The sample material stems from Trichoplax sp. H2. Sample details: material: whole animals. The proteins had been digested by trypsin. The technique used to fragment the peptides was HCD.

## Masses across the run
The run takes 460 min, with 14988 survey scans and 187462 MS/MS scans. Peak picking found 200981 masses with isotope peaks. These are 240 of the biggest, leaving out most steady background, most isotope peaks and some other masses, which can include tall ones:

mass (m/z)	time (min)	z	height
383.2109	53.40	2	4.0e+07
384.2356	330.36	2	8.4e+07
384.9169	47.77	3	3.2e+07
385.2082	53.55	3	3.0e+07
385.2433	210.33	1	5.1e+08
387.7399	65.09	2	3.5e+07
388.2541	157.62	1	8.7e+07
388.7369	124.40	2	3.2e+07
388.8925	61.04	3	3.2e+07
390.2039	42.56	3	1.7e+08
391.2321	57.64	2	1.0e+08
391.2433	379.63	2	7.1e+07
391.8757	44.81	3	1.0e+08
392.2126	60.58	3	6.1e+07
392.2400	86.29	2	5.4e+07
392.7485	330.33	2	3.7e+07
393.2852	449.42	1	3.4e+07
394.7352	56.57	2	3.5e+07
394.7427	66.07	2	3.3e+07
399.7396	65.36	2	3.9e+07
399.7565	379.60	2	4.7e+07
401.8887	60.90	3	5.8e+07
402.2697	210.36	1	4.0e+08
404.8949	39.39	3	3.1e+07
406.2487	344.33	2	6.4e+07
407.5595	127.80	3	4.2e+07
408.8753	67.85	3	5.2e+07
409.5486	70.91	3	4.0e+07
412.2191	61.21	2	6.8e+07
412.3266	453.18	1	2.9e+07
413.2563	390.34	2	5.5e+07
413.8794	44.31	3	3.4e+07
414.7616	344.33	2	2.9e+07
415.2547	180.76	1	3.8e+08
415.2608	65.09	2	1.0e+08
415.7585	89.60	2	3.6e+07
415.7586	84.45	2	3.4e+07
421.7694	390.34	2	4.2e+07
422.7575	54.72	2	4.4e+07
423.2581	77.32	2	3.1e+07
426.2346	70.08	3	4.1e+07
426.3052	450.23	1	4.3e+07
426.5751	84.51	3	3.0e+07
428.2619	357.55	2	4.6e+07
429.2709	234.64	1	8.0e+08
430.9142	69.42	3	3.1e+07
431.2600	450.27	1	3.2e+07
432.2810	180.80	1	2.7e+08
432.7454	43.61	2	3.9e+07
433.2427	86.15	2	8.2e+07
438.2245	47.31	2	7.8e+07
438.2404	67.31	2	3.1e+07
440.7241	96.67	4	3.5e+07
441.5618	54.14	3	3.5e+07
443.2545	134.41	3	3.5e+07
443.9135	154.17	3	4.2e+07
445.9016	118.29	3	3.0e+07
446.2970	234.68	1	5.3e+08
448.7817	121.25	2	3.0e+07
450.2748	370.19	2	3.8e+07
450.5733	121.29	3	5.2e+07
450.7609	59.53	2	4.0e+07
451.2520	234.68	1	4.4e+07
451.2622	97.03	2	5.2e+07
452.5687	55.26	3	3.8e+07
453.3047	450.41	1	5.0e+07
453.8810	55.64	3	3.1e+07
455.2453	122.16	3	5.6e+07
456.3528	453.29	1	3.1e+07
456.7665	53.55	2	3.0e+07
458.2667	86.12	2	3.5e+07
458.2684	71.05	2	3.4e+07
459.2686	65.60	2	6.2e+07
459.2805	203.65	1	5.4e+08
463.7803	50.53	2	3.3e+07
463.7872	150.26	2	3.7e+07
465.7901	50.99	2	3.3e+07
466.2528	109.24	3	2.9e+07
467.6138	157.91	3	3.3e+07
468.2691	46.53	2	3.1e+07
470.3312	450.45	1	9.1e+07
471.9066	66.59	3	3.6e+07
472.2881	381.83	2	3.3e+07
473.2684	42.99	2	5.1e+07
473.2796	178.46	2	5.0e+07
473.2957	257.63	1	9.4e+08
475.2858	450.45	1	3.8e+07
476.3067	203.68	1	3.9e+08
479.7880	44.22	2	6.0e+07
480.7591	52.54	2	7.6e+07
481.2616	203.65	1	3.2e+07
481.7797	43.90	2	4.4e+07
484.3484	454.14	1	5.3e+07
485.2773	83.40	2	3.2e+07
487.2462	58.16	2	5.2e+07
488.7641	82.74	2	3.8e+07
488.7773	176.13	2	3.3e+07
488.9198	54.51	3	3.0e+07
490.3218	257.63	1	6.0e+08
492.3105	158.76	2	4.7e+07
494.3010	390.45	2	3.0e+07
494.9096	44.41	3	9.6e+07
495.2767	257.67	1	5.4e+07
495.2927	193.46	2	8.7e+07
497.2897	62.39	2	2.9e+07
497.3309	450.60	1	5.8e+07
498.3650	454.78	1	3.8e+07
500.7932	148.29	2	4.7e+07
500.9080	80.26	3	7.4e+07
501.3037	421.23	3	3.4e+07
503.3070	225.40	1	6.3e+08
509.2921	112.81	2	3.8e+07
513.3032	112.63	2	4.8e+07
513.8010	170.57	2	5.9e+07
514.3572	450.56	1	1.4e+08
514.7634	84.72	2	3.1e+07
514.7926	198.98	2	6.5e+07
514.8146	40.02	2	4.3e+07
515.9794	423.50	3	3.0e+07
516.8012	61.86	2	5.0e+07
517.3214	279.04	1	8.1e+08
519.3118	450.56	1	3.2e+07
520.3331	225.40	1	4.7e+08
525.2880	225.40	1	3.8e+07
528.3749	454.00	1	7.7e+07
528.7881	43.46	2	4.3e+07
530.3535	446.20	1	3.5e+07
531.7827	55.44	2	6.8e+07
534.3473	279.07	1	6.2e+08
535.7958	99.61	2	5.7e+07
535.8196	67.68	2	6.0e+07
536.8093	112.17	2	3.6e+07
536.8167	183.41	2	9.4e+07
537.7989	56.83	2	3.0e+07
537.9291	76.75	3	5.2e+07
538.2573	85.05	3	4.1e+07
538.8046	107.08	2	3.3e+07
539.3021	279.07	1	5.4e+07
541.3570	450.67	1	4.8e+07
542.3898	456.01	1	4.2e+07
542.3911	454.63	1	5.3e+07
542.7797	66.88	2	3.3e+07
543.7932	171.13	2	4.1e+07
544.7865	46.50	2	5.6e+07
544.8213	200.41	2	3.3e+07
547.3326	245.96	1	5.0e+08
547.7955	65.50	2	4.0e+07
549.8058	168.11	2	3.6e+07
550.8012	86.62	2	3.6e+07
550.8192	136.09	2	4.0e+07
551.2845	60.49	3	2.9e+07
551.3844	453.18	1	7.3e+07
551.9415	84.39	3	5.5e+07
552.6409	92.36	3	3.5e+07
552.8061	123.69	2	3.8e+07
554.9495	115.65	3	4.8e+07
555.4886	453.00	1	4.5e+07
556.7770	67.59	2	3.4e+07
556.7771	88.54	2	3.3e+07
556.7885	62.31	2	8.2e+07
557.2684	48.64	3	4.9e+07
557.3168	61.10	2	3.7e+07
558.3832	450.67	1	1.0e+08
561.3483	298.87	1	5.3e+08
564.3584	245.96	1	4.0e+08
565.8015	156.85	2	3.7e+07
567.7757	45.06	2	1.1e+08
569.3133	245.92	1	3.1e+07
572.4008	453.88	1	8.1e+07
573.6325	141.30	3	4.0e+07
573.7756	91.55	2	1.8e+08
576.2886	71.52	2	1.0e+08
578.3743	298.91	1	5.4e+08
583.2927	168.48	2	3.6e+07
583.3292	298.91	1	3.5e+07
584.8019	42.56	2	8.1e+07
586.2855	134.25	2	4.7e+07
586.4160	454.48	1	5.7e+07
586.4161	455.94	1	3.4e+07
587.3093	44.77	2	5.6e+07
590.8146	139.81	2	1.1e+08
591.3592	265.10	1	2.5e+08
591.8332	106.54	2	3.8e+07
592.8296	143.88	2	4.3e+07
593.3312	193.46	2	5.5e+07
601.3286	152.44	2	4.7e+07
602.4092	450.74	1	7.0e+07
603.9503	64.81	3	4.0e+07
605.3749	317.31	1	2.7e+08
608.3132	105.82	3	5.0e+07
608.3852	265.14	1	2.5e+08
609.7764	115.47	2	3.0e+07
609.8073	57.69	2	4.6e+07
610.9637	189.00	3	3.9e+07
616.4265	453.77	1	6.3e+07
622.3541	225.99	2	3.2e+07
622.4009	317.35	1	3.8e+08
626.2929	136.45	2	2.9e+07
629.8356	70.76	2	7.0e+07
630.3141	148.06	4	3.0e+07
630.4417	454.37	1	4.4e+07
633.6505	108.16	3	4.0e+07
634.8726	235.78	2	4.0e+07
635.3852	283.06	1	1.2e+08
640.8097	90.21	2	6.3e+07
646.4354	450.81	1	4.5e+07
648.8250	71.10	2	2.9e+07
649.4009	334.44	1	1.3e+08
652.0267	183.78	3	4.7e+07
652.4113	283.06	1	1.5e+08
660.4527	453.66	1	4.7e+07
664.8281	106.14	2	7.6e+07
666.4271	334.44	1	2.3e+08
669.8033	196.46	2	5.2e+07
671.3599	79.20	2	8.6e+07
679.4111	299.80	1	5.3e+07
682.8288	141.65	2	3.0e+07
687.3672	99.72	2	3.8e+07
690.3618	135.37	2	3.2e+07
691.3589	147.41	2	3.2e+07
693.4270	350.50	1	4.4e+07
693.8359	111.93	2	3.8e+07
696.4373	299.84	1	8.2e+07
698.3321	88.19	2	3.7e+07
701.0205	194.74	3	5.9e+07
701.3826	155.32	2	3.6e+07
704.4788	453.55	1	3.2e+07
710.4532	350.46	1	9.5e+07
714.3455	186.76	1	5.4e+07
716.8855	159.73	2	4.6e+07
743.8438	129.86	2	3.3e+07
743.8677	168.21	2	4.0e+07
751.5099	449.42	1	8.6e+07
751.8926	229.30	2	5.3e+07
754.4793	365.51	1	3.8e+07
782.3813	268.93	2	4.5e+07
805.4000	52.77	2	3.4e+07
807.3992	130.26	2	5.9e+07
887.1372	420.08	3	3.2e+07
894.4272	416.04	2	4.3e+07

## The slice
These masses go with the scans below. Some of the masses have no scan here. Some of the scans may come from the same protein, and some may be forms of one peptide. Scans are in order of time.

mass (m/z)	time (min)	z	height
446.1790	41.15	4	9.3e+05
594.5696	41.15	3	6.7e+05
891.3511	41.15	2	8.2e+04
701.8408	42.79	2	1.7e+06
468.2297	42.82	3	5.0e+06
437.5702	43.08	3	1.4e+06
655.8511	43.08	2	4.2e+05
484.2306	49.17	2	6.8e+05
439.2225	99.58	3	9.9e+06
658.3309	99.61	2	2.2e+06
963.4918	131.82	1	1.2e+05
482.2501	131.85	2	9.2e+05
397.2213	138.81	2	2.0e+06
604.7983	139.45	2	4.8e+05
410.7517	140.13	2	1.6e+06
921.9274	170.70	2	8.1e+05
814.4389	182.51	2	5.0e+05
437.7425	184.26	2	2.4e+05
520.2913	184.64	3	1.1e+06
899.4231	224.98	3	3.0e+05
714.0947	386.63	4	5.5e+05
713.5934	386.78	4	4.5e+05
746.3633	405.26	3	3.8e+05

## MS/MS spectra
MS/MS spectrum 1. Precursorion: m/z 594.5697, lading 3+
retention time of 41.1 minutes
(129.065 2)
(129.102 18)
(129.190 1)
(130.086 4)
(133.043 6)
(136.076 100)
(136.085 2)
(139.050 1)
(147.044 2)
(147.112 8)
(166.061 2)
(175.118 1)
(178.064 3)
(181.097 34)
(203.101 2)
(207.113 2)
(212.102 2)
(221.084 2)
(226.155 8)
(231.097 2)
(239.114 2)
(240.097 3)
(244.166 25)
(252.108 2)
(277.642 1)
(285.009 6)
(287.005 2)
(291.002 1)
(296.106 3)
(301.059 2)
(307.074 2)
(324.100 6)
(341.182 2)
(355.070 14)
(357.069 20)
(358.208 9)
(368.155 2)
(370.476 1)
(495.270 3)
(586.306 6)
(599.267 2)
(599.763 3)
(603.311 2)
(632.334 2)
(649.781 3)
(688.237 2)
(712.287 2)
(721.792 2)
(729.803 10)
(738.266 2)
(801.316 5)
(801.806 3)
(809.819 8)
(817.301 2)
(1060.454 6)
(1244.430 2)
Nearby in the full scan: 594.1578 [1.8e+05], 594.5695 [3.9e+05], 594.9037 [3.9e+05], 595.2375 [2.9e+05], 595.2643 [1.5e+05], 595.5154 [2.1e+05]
Annotated peaks: [(147.112, "y1 +K"), (244.166, "y2 +P"), (358.208, "y3 +N"), (495.270, "y4 +H"), (1060.454, "y9"), (599.267, "y10^2 +H"), (649.781, "y11^2 +T"), (729.803, "y12^2 +C(cam)"), (809.819, "y13^2 +C(cam)"), (324.100, "b2 +YC(cam)"), (129.102, "y1-H2O"), (130.086, "y1-NH3"), (226.155, "y2-H2O"), (341.182, "y3-NH3"), (801.316, "y13-NH3^2"), (296.106, "a2"), (212.102, "internal NP"), (239.114, "internal TH"), (252.108, "internal HN"), (133.043, "immonium C(cam)"), (136.076, "immonium Y"), (599.763, "y10^2 13C")]
Call: YC(cam)C(cam)THGSC(cam)NFHNPK [99%]
Protein: Carboxypeptidase (TRIADDRAFT_64355, B3SBA1, Trichoplax adhaerens)

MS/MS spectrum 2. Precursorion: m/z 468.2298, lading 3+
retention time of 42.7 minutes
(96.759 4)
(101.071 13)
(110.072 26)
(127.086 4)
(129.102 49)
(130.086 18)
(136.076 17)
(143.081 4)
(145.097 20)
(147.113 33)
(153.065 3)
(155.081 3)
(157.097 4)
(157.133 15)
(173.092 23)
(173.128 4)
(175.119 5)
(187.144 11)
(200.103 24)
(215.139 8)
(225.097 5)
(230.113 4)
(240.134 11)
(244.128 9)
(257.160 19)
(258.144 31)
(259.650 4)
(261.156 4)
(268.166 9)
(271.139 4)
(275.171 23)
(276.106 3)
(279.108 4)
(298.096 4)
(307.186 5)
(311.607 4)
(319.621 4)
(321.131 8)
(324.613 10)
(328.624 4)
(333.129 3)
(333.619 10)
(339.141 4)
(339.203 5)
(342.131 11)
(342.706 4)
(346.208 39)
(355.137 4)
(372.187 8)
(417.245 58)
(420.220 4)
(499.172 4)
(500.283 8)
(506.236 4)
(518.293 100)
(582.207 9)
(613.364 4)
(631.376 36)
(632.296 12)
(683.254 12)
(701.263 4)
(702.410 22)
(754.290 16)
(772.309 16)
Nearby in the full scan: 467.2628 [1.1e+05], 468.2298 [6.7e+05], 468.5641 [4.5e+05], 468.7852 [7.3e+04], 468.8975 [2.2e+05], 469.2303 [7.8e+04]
Annotated peaks: [(147.113, "y1 +K"), (275.171, "y2 +Q"), (346.208, "y3 +A"), (417.245, "y4 +A"), (518.293, "y5 +T"), (259.650, "y5^2"), (631.376, "y6 +L"), (702.410, "y7 +A"), (339.141, "b3 +NSH"), (499.172, "b4 +C(cam)"), (701.263, "b6 +TT"), (772.309, "b7 +A"), (129.102, "y1-H2O"), (130.086, "y1-NH3"), (257.160, "y2-H2O"), (258.144, "y2-NH3"), (500.283, "y5-H2O"), (613.364, "y6-H2O"), (307.186, "y6-H2O^2"), (342.706, "y7-H2O^2"), (321.131, "b3-H2O"), (582.207, "b5-H2O"), (683.254, "b6-H2O"), (342.131, "b6-H2O^2"), (754.290, "b7-H2O"), (143.081, "internal AA"), (145.097, "internal TA-CO"), (155.081, "internal TA-H2O"), (173.092, "internal TA"), (187.144, "internal LT-CO"), (200.103, "internal AQ"), (215.139, "internal LT"), (225.097, "internal SH"), (244.128, "internal TAA"), (271.139, "internal AAQ"), (298.096, "internal HC(cam)"), (372.187, "internal TAAQ"), (101.071, "immonium Q"), (110.072, "immonium H")]
Call: NSHC(cam)TTALTAAQK [99%]
Protein: Carboxypeptidase (TRIADDRAFT_64355, B3SBA1, Trichoplax adhaerens)

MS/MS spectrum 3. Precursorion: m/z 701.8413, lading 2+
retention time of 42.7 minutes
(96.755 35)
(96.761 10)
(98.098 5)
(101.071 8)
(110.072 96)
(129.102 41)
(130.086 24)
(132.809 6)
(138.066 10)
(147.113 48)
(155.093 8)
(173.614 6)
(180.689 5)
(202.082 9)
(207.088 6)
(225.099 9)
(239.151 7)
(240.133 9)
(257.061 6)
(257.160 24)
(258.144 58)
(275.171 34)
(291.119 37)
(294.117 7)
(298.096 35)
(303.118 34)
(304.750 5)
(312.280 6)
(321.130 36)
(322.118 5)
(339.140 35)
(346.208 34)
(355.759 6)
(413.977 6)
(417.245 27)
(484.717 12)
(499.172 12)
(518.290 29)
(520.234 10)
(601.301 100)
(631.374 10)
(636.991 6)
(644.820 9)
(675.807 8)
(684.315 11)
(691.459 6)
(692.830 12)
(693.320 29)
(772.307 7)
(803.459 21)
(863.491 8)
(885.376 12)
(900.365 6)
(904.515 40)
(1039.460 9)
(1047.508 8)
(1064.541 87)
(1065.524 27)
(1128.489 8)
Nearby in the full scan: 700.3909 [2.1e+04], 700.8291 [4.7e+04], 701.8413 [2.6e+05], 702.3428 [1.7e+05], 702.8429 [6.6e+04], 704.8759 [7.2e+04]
The same neutral mass as scan 2, in a different charge state and at about the same time. Shared peaks include that scan's b4, b7, y1, y2, y3, y4, y5 and y6.
Annotated peaks: [(147.113, "y1 +K"), (275.171, "y2 +Q"), (346.208, "y3 +A"), (417.245, "y4 +A"), (518.290, "y5 +T"), (631.374, "y6 +L"), (803.459, "y8 +TA"), (904.515, "y9 +T"), (1064.541, "y10 +C(cam)"), (601.301, "y11^2 +H"), (644.820, "y12^2 +S"), (202.082, "b2 +NS"), (339.140, "b3 +H"), (499.172, "b4 +C(cam)"), (772.307, "b7 +TTA"), (885.376, "b8 +L"), (129.102, "y1-H2O"), (130.086, "y1-NH3"), (257.160, "y2-H2O"), (258.144, "y2-NH3"), (1047.508, "y10-NH3"), (321.130, "b3-H2O"), (322.118, "b3-NH3"), (484.717, "b9-H2O^2"), (1039.460, "b10-H2O"), (520.234, "b10-H2O^2"), (692.830, "prec-H2O^2"), (693.320, "prec-NH3^2"), (207.088, "internal SH-H2O"), (225.099, "internal SH"), (298.096, "internal HC(cam)"), (101.071, "immonium Q"), (110.072, "immonium H")]
Call: NSHC(cam)TTALTAAQK [99%]
Protein: Carboxypeptidase (TRIADDRAFT_64355, B3SBA1, Trichoplax adhaerens)

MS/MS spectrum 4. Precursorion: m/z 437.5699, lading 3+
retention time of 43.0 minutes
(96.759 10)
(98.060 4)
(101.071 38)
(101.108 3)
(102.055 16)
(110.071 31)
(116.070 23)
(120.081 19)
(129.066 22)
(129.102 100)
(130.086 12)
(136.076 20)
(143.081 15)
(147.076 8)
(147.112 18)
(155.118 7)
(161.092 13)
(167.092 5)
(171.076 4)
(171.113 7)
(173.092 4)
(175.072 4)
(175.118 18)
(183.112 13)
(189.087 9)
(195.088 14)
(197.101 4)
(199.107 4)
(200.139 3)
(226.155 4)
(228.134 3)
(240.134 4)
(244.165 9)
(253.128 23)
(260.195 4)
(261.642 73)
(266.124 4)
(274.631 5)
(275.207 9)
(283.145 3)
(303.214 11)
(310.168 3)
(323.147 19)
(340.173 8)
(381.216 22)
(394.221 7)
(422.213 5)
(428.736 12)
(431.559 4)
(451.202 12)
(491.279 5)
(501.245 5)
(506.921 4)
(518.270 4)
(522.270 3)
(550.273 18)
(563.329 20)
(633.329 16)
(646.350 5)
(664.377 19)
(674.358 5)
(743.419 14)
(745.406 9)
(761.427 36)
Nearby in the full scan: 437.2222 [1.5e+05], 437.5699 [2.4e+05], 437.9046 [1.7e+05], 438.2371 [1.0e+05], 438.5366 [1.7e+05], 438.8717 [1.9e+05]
Annotated peaks: [(147.112, "y1 +K"), (244.165, "y2 +P"), (563.329, "y4 +YR"), (664.377, "y5 +T"), (761.427, "y6 +P"), (381.216, "y6^2"), (129.066, "b2 +GA"), (323.147, "b4 +GH"), (451.202, "b5 +Q"), (550.273, "b6 +V"), (129.102, "y1-H2O"), (130.086, "y1-NH3"), (226.155, "y2-H2O"), (743.419, "y6-H2O"), (101.071, "a2"), (266.124, "internal AGH"), (422.213, "internal GHQV"), (518.270, "internal PTYR"), (101.108, "immonium K"), (110.071, "immonium H"), (136.076, "immonium Y")]
Call: GAGHQVPTYRPK [99%]
Protein: Carboxypeptidase (TRIADDRAFT_64355, B3SBA1, Trichoplax adhaerens)

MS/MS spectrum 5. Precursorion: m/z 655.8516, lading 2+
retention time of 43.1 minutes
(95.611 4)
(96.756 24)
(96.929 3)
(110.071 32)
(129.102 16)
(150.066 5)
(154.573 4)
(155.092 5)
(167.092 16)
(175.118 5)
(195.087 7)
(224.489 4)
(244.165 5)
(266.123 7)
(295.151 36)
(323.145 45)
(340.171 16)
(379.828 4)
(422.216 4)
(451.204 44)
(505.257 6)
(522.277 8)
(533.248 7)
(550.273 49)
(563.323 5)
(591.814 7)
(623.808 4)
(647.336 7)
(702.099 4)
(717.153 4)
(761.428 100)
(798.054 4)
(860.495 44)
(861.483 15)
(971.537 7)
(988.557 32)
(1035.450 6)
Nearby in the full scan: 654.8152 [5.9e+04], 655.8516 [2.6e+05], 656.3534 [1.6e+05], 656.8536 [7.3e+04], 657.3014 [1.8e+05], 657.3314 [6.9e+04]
The same neutral mass as scan 4, at another charge and at about the same time. Shared peaks include that scan's b4, b5, b6, y2, y4 and y6.
Annotated peaks: [(244.165, "y2 +PK"), (563.323, "y4 +YR"), (761.428, "y6 +PT"), (860.495, "y7 +V"), (988.557, "y8 +Q"), (591.814, "y10^2 +GH"), (323.145, "b4"), (451.204, "b5 +Q"), (550.273, "b6 +V"), (129.102, "y1-H2O"), (971.537, "y8-NH3"), (533.248, "b6-NH3"), (295.151, "a4"), (522.277, "a6"), (167.092, "internal GH-CO"), (195.087, "internal GH"), (266.123, "internal HQ"), (422.216, "internal GHQV"), (110.071, "immonium H")]
Call: GAGHQVPTYRPK [99%]
Protein: Carboxypeptidase (TRIADDRAFT_64355, B3SBA1, Trichoplax adhaerens)

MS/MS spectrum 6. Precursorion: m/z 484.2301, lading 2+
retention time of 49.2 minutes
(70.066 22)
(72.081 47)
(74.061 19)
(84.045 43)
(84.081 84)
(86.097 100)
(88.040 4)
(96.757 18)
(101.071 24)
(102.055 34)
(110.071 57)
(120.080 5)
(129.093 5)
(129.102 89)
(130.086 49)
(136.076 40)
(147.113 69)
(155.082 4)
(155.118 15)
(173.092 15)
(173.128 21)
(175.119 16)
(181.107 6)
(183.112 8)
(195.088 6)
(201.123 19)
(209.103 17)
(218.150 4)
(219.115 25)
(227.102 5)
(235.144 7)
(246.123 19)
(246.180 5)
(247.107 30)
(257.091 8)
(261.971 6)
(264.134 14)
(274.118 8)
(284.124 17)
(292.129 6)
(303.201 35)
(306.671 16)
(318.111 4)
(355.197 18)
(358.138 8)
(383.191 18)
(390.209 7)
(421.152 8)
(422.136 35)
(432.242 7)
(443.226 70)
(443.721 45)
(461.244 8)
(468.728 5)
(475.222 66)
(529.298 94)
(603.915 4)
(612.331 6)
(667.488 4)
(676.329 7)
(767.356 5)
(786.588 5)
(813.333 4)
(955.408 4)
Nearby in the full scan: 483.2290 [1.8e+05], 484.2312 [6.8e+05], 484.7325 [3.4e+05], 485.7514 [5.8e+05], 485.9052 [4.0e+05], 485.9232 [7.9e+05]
Annotated peaks: [(147.113, "y1 +K"), (246.180, "y2 +V"), (303.201, "y3 +G"), (432.242, "y4 +E"), (529.298, "y5 +P"), (676.329, "y6 +M(ox)"), (292.129, "b2 +QY"), (129.102, "y1-H2O"), (130.086, "y1-NH3"), (612.331, "y6-CH4SO"), (274.118, "b2-H2O"), (421.152, "b3-H2O"), (422.136, "b3-NH3"), (101.071, "a1"), (264.134, "a2"), (475.222, "prec-H2O^2"), (284.124, "internal PEG"), (383.191, "internal PEGV"), (70.066, "immonium P"), (72.081, "immonium V"), (84.045, "immonium E-H2O"), (84.081, "immonium K-NH3"), (102.055, "immonium E"), (136.076, "immonium Y")]
Call: QYM(ox)PEGVK [99%]
Protein: Aminotransferase class I/classII large domain-containing protein (TRIADDRAFT_53439, B3RP84, Trichoplax adhaerens)

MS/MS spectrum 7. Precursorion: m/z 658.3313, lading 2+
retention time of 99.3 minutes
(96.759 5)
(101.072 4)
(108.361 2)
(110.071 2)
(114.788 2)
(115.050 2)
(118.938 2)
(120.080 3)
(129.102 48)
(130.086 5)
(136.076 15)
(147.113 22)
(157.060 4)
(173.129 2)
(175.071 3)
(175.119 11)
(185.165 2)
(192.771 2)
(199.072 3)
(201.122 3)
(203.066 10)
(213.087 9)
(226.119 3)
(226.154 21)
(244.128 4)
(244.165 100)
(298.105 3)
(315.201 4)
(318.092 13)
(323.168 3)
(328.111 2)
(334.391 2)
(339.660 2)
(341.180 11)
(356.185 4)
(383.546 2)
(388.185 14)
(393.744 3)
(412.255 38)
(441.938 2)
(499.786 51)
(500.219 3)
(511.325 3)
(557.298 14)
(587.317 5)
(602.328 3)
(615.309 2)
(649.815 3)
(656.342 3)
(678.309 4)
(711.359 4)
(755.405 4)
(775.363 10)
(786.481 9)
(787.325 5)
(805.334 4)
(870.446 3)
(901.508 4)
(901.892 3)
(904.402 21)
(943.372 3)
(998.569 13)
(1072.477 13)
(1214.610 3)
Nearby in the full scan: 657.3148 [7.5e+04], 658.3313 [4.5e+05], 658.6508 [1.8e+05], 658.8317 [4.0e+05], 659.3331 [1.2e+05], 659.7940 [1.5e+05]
Annotated peaks: [(147.113, "y1 +K"), (244.165, "y2 +P"), (315.201, "y3 +A"), (412.255, "y4 +P"), (511.325, "y5 +V"), (786.481, "y7 +KF"), (393.744, "y7^2"), (901.508, "y8 +D"), (998.569, "y9 +P"), (499.786, "y9^2"), (557.298, "y10^2 +D"), (203.066, "b2 +SD"), (318.092, "b3 +D"), (805.334, "b7"), (904.402, "b8 +V"), (129.102, "y1-H2O"), (130.086, "y1-NH3"), (226.154, "y2-H2O"), (787.325, "b7-H2O"), (175.071, "a2"), (649.815, "prec-NH3^2"), (213.087, "internal DP"), (244.128, "internal DK"), (328.111, "internal DDP"), (341.180, "internal PDK"), (587.317, "internal PDKFV"), (120.080, "immonium F")]
Call: SDDPDKFVPAPK [99%]
Protein: Aminotransferase class I/classII large domain-containing protein (TRIADDRAFT_53439, B3RP84, Trichoplax adhaerens)

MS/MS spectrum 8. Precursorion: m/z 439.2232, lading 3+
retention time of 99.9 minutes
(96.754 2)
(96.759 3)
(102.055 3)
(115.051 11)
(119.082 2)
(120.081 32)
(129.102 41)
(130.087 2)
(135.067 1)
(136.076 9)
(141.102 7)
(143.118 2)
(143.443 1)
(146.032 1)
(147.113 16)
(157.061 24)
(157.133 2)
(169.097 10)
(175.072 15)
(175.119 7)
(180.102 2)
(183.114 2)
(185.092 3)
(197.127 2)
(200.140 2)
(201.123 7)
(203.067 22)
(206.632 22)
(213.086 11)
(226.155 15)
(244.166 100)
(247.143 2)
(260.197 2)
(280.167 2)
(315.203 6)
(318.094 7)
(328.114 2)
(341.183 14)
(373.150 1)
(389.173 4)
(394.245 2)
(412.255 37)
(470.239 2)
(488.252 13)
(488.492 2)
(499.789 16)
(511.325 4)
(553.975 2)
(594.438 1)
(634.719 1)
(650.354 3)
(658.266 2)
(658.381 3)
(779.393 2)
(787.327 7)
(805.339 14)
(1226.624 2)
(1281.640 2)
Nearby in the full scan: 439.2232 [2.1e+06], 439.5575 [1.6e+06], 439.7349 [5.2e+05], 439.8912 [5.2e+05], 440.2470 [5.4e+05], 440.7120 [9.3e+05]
The same neutral mass as scan 7, in a different charge state. The peaks in common include scan 7's b3, b7, y1, y2, y3, y4, y5 and y9^2.
Annotated peaks: [(147.113, "y1 +K"), (244.166, "y2 +P"), (315.203, "y3 +A"), (412.255, "y4 +P"), (206.632, "y4^2"), (511.325, "y5 +V"), (499.789, "y9^2"), (203.067, "b2 +SD"), (318.094, "b3 +D"), (658.266, "b6 +PDK"), (805.339, "b7 +F"), (129.102, "y1-H2O"), (130.087, "y1-NH3"), (226.155, "y2-H2O"), (394.245, "y4-H2O"), (787.327, "b7-H2O"), (175.072, "a2"), (141.102, "internal PA-CO"), (169.097, "internal PA"), (185.092, "internal DP-CO"), (197.127, "internal VP"), (213.086, "internal DP"), (247.143, "internal FV"), (328.114, "internal DDP"), (341.183, "internal PDK"), (488.252, "internal PDKF"), (120.081, "immonium F")]
Call: SDDPDKFVPAPK [99%]
Protein: Aminotransferase class I/classII large domain-containing protein (TRIADDRAFT_53439, B3RP84, Trichoplax adhaerens)

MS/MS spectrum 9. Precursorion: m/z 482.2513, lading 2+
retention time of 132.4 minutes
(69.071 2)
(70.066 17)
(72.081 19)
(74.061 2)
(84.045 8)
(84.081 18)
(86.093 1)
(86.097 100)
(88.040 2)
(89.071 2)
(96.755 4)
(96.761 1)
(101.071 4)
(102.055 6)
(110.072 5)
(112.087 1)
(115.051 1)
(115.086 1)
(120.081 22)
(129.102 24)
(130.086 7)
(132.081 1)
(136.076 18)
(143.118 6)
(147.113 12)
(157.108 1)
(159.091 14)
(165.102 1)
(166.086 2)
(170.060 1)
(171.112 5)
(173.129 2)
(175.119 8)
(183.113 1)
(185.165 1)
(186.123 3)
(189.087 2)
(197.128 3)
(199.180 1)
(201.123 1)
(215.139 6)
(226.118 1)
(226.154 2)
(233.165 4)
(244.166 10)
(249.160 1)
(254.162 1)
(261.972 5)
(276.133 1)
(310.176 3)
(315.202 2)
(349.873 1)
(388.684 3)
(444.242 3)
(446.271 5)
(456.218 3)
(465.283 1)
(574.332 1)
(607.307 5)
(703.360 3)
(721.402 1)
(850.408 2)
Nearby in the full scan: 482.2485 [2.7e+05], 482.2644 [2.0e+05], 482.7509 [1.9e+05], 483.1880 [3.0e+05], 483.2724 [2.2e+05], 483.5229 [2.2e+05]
Annotated peaks: [(147.113, "y1 +K"), (244.166, "y2 +P"), (315.202, "y3 +A"), (444.242, "y4 +E"), (607.307, "y5 +Y"), (850.408, "y7 +GW"), (171.112, "b2 +LG"), (129.102, "y1-H2O"), (130.086, "y1-NH3"), (226.154, "y2-H2O"), (388.684, "y6-NH3^2"), (143.118, "a2"), (70.066, "immonium P"), (84.045, "immonium E-H2O"), (84.081, "immonium K-NH3"), (86.097, "immonium L/I"), (102.055, "immonium E"), (136.076, "immonium Y"), (159.091, "immonium W")]
Call: LGWYEAPK [99%]
Protein: Aminotransferase class I/classII large domain-containing protein (TRIADDRAFT_53439, B3RP84, Trichoplax adhaerens)

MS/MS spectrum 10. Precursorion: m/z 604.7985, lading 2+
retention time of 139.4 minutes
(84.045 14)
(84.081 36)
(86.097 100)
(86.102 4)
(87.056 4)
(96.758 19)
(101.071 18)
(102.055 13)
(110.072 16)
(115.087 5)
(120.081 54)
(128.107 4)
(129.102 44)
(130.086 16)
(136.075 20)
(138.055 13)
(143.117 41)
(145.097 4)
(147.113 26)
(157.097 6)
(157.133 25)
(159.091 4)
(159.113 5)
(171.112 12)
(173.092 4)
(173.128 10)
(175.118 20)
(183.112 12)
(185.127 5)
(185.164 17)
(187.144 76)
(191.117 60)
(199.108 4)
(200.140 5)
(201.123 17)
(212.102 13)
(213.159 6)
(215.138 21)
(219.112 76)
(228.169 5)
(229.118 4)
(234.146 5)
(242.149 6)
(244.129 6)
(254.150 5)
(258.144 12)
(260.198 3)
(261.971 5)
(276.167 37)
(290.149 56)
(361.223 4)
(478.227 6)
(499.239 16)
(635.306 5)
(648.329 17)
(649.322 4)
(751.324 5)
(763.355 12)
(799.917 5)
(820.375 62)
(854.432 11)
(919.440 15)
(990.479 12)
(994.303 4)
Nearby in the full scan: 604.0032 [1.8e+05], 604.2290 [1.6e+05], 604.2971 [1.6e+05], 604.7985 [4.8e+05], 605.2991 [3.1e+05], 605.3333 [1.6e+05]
Annotated peaks: [(175.118, "y1 +R"), (276.167, "y2 +T"), (478.227, "y4 +SD"), (648.329, "y6 +GL"), (763.355, "y7 +N(deam)"), (820.375, "y8 +G"), (919.440, "y9 +V"), (990.479, "y10 +A"), (219.112, "b2 +AF"), (290.149, "b3 +A"), (191.117, "a2"), (129.102, "internal VG-CO"), (143.117, "internal AV-CO"), (157.097, "internal VG"), (171.112, "internal AV"), (173.128, "internal LS-CO"), (183.112, "internal LS-H2O"), (201.123, "internal LS"), (258.144, "internal GLS"), (86.097, "immonium L/I"), (120.081, "immonium F")]
Call: AFAVGN(deam)GLSDTR [99%]
Protein: Carboxypeptidase (TRIADDRAFT_64355, B3SBA1, Trichoplax adhaerens)

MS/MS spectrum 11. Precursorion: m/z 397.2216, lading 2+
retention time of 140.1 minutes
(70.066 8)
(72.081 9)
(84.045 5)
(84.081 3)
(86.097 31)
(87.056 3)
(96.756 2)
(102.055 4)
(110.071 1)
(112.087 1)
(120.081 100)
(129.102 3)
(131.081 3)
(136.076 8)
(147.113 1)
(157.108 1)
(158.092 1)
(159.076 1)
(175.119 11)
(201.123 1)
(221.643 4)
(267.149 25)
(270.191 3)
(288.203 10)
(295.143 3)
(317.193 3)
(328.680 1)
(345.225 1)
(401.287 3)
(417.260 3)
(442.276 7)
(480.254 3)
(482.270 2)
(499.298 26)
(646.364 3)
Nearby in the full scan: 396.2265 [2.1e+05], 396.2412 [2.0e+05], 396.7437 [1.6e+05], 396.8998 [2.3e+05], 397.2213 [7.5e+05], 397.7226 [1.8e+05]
Annotated peaks: [(175.119, "y1 +R"), (288.203, "y2 +L"), (345.225, "y3 +G"), (442.276, "y4 +P"), (221.643, "y4^2"), (499.298, "y5 +G"), (646.364, "y6 +F"), (295.143, "b2 +FF"), (157.108, "y1-H2O"), (158.092, "y1-NH3"), (270.191, "y2-H2O"), (482.270, "y5-NH3"), (267.149, "a2"), (70.066, "immonium P"), (86.097, "immonium L/I"), (112.087, "immonium R-NH3"), (120.081, "immonium F")]
Call: FFGPGLR [99%]
Protein: Aminotransferase class I/classII large domain-containing protein (TRIADDRAFT_53439, B3RP84, Trichoplax adhaerens)

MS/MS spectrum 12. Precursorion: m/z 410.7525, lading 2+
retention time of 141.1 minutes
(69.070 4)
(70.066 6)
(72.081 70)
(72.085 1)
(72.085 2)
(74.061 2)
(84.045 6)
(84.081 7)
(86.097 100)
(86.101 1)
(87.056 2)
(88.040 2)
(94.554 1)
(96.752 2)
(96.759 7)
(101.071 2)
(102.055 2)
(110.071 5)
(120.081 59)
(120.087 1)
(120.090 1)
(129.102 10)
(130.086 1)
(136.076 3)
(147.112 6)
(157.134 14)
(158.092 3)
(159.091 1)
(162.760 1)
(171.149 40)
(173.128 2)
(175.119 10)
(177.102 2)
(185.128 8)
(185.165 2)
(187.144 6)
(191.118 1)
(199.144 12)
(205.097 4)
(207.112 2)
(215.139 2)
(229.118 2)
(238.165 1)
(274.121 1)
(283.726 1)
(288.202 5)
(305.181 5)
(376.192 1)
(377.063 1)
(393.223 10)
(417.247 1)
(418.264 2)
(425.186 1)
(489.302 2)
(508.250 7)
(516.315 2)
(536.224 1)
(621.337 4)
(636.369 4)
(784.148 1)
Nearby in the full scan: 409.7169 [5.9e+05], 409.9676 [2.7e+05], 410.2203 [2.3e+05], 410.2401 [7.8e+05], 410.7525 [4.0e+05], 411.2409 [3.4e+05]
Annotated peaks: [(147.112, "y1 +K"), (305.181, "y3 +GT"), (418.264, "y4 +L"), (489.302, "y5 +A"), (636.369, "y6 +F"), (185.128, "b2 +IA"), (516.315, "b5 +FAL"), (129.102, "y1-H2O"), (130.086, "y1-NH3"), (157.134, "a2"), (74.061, "immonium T"), (84.081, "immonium K-NH3"), (86.097, "immonium L/I"), (120.081, "immonium F")]
Call: IAFALGTK [90%]
Protein: Aminotransferase class I/classII large domain-containing protein (TRIADDRAFT_53439, B3RP84, Trichoplax adhaerens)

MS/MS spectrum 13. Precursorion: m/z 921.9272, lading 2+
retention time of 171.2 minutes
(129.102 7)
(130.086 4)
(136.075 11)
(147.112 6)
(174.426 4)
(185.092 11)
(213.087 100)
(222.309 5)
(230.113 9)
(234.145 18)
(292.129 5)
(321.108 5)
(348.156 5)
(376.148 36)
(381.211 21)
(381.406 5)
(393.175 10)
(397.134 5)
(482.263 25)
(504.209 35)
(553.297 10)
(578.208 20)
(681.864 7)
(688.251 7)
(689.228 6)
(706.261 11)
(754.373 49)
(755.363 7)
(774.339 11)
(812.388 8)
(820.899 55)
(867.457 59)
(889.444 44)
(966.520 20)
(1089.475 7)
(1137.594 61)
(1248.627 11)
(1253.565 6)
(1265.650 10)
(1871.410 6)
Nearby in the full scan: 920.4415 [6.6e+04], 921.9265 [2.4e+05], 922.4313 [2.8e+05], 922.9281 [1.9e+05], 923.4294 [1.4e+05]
Annotated peaks: [(147.112, "y1 +K"), (234.145, "y2 +S"), (381.211, "y3 +F"), (482.263, "y4 +T"), (553.297, "y5 +A"), (754.373, "y7 +SN"), (867.457, "y8 +I"), (966.520, "y9 +V"), (1137.594, "y11 +GN"), (1265.650, "y12 +Q"), (820.899, "y15^2 +PDY"), (578.208, "b5"), (706.261, "b6 +Q"), (1089.475, "b10"), (129.102, "y1-H2O"), (130.086, "y1-NH3"), (1248.627, "y12-NH3"), (812.388, "y15-NH3^2"), (397.134, "b4-H2O"), (688.251, "b6-H2O"), (689.228, "b6-NH3"), (185.092, "internal DP-CO"), (213.087, "internal DP"), (292.129, "internal YQ"), (376.148, "internal PDY"), (504.209, "internal PDYQ"), (136.075, "immonium Y")]
Call: SDPDYQGNVISNATFSK [99%]
Protein: Aminotransferase class I/classII large domain-containing protein (TRIADDRAFT_53439, B3RP84, Trichoplax adhaerens)

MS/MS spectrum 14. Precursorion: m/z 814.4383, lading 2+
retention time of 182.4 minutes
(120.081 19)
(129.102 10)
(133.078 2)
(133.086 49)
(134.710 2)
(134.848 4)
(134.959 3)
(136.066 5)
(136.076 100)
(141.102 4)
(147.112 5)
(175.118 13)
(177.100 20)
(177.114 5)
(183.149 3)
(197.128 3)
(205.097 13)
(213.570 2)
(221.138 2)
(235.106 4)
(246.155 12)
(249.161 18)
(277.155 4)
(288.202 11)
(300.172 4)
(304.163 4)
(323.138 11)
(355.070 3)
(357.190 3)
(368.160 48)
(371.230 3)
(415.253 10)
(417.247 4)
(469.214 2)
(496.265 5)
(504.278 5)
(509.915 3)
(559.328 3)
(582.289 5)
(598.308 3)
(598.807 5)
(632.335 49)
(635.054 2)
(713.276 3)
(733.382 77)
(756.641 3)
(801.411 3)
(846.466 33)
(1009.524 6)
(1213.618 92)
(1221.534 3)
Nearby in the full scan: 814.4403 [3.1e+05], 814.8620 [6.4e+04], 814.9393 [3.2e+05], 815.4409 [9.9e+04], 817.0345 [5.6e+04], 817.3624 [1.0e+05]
Annotated peaks: -
Call: no confident match

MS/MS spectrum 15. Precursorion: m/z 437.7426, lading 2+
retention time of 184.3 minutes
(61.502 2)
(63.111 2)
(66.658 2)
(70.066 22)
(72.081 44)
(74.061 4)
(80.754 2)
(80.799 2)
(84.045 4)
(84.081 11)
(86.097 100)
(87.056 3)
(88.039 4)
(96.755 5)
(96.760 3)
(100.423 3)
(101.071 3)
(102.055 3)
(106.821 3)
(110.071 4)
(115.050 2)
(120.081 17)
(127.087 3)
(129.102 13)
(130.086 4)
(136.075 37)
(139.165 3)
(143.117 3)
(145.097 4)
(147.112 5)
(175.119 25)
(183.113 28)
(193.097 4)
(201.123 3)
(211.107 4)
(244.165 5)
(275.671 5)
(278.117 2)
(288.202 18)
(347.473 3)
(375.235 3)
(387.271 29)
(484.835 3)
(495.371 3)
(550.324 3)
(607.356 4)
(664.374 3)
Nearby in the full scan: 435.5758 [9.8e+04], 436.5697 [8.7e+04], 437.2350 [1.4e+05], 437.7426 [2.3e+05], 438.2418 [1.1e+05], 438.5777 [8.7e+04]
Annotated peaks: [(175.119, "y1 +R"), (288.202, "y2 +I"), (387.271, "y3 +V"), (275.671, "y4^2 +Y"), (607.356, "y5 +G"), (664.374, "y6 +G"), (211.107, "b2 +(pyro)-QV"), (193.097, "b2-H2O"), (84.045, "a1"), (183.113, "a2"), (87.056, "internal GG-CO"), (115.050, "internal GG"), (72.081, "immonium V"), (86.097, "immonium L/I"), (101.071, "immonium Q"), (136.075, "immonium Y")]
Call: (pyro)-QVGGYVIR [99%]
Protein: Carboxypeptidase (TRIADDRAFT_64355, B3SBA1, Trichoplax adhaerens)

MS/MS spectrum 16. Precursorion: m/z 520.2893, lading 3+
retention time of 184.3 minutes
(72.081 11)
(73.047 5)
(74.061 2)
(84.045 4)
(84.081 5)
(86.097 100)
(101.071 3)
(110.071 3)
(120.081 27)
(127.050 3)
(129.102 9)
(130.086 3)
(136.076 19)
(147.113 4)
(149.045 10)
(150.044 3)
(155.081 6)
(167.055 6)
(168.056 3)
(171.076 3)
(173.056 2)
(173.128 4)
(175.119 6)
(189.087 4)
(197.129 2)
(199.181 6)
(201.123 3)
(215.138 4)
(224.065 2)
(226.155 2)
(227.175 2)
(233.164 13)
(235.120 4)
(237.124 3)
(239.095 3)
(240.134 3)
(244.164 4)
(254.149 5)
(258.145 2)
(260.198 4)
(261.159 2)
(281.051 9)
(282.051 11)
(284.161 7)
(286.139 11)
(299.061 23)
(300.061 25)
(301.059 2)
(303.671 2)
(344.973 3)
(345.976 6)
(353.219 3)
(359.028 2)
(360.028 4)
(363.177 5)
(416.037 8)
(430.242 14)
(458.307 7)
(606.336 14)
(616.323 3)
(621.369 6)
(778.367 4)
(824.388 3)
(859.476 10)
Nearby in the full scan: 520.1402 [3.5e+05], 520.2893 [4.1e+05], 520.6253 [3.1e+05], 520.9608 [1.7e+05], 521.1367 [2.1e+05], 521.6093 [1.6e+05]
Annotated peaks: [(147.113, "y1 +K"), (74.061, "y1^2"), (244.164, "y2 +P"), (606.336, "y5 +PHQ"), (303.671, "y5^2"), (859.476, "y8 +PGV"), (430.242, "y8^2"), (173.056, "b2 +GD"), (286.139, "b3 +L"), (129.102, "y1-H2O"), (130.086, "y1-NH3"), (226.155, "y2-H2O"), (258.145, "a3"), (254.149, "internal PGV"), (363.177, "internal PHQ"), (616.323, "internal PGVPHQ"), (72.081, "immonium V"), (84.045, "immonium Q-NH3"), (84.081, "immonium K-NH3"), (86.097, "immonium L/I"), (101.071, "immonium Q"), (110.071, "immonium H")]
Call: GDLITSLPGVPHQPK [90%]
Protein: Carboxypeptidase (TRIADDRAFT_64355, B3SBA1, Trichoplax adhaerens)

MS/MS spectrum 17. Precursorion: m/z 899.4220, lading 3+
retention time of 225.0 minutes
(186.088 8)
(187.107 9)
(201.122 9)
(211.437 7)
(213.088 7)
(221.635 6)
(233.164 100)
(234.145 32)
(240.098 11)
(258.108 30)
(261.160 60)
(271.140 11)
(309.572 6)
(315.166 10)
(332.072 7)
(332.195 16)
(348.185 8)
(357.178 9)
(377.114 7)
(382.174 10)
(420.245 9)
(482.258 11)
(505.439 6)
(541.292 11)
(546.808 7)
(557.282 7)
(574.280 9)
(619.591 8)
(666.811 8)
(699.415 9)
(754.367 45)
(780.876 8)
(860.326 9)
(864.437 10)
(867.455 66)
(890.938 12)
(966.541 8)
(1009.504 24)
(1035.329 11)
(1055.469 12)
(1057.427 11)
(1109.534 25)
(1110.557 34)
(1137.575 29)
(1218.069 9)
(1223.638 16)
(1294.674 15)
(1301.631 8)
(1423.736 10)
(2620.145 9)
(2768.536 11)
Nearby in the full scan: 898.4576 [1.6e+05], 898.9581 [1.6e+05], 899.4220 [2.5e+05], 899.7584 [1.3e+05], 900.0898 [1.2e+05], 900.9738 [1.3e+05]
Annotated peaks: [(234.145, "y2 +SK"), (482.258, "y4 +TF"), (754.367, "y7 +SNA"), (867.455, "y8 +I"), (966.541, "y9 +V"), (1137.575, "y11 +GN"), (1218.069, "y22^2"), (261.160, "b2 +LF"), (332.195, "b3 +A"), (1055.469, "b9"), (233.164, "a2"), (186.088, "internal QG"), (201.122, "internal IS"), (213.088, "internal DP"), (271.140, "internal GNV"), (315.166, "internal ISN"), (382.174, "internal FAY")]
Call: LFAYDDKSDPDYQGNVISNATFSK with an M+1 precursor [90%]
Protein: Aminotransferase class I/classII large domain-containing protein (TRIADDRAFT_53439, B3RP84, Trichoplax adhaerens)

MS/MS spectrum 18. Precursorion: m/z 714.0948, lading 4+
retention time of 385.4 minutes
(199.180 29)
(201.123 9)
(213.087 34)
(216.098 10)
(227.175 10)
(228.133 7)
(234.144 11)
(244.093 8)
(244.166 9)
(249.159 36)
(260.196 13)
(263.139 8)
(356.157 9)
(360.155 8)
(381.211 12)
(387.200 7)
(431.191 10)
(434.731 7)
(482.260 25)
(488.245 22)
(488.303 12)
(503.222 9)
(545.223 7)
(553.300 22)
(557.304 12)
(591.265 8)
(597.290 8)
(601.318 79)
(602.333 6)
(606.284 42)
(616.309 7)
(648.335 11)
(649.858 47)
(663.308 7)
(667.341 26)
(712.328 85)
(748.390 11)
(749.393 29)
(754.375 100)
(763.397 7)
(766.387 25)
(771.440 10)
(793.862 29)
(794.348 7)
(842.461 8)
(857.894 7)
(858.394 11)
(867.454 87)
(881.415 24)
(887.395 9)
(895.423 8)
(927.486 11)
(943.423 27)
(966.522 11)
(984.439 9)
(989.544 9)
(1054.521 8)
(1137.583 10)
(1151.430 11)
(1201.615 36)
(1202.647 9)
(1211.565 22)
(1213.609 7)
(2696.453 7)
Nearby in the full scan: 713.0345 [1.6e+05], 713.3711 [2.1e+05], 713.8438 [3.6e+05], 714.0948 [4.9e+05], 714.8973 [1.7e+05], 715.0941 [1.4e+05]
Annotated peaks: [(234.144, "y2 +SK"), (381.211, "y3 +F"), (482.260, "y4 +T"), (553.300, "y5 +A"), (667.341, "y6 +N"), (754.375, "y7 +S"), (867.454, "y8 +I"), (966.522, "y9 +V"), (1137.583, "y11 +GN"), (488.303, "b4"), (766.387, "b6 +YD"), (881.415, "b7 +D"), (1211.565, "b10 +KSD"), (606.284, "b10^2"), (712.328, "b12^2 +PD"), (793.862, "b13^2 +Y"), (857.894, "b14^2 +Q"), (591.265, "b15^3 +G"), (943.423, "b16^2 +N"), (748.390, "b6-H2O"), (597.290, "b10-H2O^2"), (984.439, "b17-NH3^2"), (201.123, "internal IS"), (213.087, "internal DP"), (749.393, "b6-H2O 13C"), (858.394, "b14^2 13C")]
Call: RLFAYDDKSDPDYQGNVISNATFSK with an M+2 precursor [99%]
Protein: Aminotransferase class I/classII large domain-containing protein (TRIADDRAFT_53439, B3RP84, Trichoplax adhaerens)

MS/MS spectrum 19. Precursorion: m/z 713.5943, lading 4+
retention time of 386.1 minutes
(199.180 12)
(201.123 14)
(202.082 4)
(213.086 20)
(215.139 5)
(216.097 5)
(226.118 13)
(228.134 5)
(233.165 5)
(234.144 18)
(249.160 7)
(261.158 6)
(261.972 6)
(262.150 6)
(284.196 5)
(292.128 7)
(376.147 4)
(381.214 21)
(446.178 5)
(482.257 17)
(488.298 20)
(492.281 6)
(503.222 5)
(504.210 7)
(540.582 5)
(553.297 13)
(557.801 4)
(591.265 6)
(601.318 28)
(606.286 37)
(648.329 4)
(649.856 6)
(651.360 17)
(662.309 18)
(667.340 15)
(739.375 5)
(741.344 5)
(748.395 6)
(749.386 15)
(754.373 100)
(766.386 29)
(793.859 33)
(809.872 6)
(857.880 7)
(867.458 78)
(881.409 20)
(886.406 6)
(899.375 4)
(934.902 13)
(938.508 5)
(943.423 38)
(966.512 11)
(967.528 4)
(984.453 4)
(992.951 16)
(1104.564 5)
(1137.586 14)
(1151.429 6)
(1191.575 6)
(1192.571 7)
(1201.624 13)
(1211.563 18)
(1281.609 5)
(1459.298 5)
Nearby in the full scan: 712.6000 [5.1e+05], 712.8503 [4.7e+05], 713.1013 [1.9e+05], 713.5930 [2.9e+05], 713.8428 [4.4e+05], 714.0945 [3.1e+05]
Compared with scan 13, the neutral mass is about 1008.51 Da heavier. Recurring here: scan 13's y2, y3, y4, y5, y7, y8, y9 and y11.
Annotated peaks: [(234.144, "y2 +SK"), (381.214, "y3 +F"), (482.257, "y4 +T"), (553.297, "y5 +A"), (667.340, "y6 +N"), (754.373, "y7 +S"), (867.458, "y8 +I"), (966.512, "y9 +V"), (1137.586, "y11 +GN"), (488.298, "b4"), (651.360, "b5 +Y"), (766.386, "b6 +D"), (881.409, "b7 +D"), (1211.563, "b10 +KSD"), (606.286, "b10^2"), (793.859, "b13^2 +PDY"), (857.880, "b14^2 +Q"), (886.406, "b15^2 +G"), (591.265, "b15^3"), (943.423, "b16^2 +N"), (992.951, "b17^2 +V"), (662.309, "b17^3"), (934.902, "b16-NH3^2"), (984.453, "b17-NH3^2"), (201.123, "internal IS"), (202.082, "internal SN"), (213.086, "internal DP"), (233.165, "internal LF-CO"), (261.158, "internal LF"), (292.128, "internal YQ"), (376.147, "internal PDY"), (504.210, "internal PDYQ")]
Call: RLFAYDDKSDPDYQGNVISNATFSK [99%]
Protein: Aminotransferase class I/classII large domain-containing protein (TRIADDRAFT_53439, B3RP84, Trichoplax adhaerens)

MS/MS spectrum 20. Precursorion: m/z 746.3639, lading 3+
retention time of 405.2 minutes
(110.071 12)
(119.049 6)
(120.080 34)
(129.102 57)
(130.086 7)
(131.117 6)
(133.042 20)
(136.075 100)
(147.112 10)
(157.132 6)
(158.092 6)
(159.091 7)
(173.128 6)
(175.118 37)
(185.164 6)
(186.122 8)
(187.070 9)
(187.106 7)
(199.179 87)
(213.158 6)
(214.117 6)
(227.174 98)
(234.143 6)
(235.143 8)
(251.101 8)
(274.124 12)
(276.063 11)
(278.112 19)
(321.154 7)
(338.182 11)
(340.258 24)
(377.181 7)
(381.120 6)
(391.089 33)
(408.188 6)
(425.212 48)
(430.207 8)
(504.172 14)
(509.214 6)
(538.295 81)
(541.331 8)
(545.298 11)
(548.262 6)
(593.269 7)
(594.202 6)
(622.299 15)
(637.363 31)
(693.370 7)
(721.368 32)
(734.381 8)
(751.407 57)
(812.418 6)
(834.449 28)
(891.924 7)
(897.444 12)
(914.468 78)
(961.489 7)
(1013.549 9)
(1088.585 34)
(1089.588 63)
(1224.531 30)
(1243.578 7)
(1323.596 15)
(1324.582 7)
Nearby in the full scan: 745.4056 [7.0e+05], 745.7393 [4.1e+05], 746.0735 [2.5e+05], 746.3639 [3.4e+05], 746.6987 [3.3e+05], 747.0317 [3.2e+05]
Annotated peaks: [(175.118, "y1 +R"), (338.182, "y2 +Y"), (425.212, "y3 +S"), (538.295, "y4 +L"), (637.363, "y5 +V"), (751.407, "y6 +N"), (914.468, "y7 +Y"), (1243.578, "y10 +DDV"), (509.214, "b4"), (622.299, "b5 +L"), (721.368, "b6 +V"), (834.449, "b7 +L"), (1224.531, "b10 +C(cam)DD"), (1323.596, "b11 +V"), (158.092, "y1-NH3"), (321.154, "y2-NH3"), (408.188, "y3-NH3"), (734.381, "y6-NH3"), (897.444, "y7-NH3"), (693.370, "a6"), (185.164, "internal LV-CO"), (186.122, "internal NV-CO"), (213.158, "internal LV"), (214.117, "internal NV"), (251.101, "internal SY"), (276.063, "internal C(cam)D"), (278.112, "internal YN"), (377.181, "internal VYN"), (381.120, "internal YGC(cam)"), (391.089, "internal C(cam)DD"), (430.207, "internal GC(cam)LV"), (504.172, "internal LC(cam)DD"), (133.042, "immonium C(cam)"), (136.075, "immonium Y")]
Call: KYGC(cam)LVLC(cam)DDVYNVLSYR [99%]
Protein: Aminotransferase class I/classII large domain-containing protein (TRIADDRAFT_53439, B3RP84, Trichoplax adhaerens)

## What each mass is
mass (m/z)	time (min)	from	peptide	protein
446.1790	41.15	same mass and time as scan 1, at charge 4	YC(cam)C(cam)THGSC(cam)NFHNPK	Carboxypeptidase (B3SBA1)
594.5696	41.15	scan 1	YC(cam)C(cam)THGSC(cam)NFHNPK	Carboxypeptidase (B3SBA1)
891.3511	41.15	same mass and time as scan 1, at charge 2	YC(cam)C(cam)THGSC(cam)NFHNPK	Carboxypeptidase (B3SBA1)
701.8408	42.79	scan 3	NSHC(cam)TTALTAAQK	Carboxypeptidase (B3SBA1)
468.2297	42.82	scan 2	NSHC(cam)TTALTAAQK	Carboxypeptidase (B3SBA1)
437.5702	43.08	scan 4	GAGHQVPTYRPK	Carboxypeptidase (B3SBA1)
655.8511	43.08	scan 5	GAGHQVPTYRPK	Carboxypeptidase (B3SBA1)
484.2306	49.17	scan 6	QYM(ox)PEGVK	Aminotransferase class I/classII large domain-containing protein (B3RP84)
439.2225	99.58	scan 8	SDDPDKFVPAPK	Aminotransferase class I/classII large domain-containing protein (B3RP84)
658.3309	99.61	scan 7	SDDPDKFVPAPK	Aminotransferase class I/classII large domain-containing protein (B3RP84)
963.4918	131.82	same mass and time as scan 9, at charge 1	LGWYEAPK	Aminotransferase class I/classII large domain-containing protein (B3RP84)
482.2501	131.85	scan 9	LGWYEAPK	Aminotransferase class I/classII large domain-containing protein (B3RP84)
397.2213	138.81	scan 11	FFGPGLR	Aminotransferase class I/classII large domain-containing protein (B3RP84)
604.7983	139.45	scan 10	AFAVGN(deam)GLSDTR	Carboxypeptidase (B3SBA1)
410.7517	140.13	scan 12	IAFALGTK	Aminotransferase class I/classII large domain-containing protein (B3RP84)
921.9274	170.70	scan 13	SDPDYQGNVISNATFSK	Aminotransferase class I/classII large domain-containing protein (B3RP84)
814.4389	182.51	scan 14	unknown	-
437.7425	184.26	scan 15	(pyro)-QVGGYVIR	Carboxypeptidase (B3SBA1)
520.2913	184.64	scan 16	GDLITSLPGVPHQPK	Carboxypeptidase (B3SBA1)
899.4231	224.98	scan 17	LFAYDDKSDPDYQGNVISNATFSK with an M+1 precursor	Aminotransferase class I/classII large domain-containing protein (B3RP84)
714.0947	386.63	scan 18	RLFAYDDKSDPDYQGNVISNATFSK with an M+2 precursor	Aminotransferase class I/classII large domain-containing protein (B3RP84)
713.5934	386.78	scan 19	RLFAYDDKSDPDYQGNVISNATFSK	Aminotransferase class I/classII large domain-containing protein (B3RP84)
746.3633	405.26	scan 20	KYGC(cam)LVLC(cam)DDVYNVLSYR	Aminotransferase class I/classII large domain-containing protein (B3RP84)

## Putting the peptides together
- Scans 1, 2, 3, 4, 5, 10, 15 and 16: 6 peptides of Carboxypeptidase (TRIADDRAFT_64355, B3SBA1, Trichoplax adhaerens). These scans cover residues 24-38, 193-204, 231-257, 410-417 and 428-439 of its 460 residues.
- Scans 6, 7, 8, 9, 11, 12, 13, 17, 18, 19 and 20: 9 peptides of Aminotransferase class I/classII large domain-containing protein (TRIADDRAFT_53439, B3RP84, Trichoplax adhaerens). These scans cover residues 199-268, 327-334 and 367-374 of its 412 residues.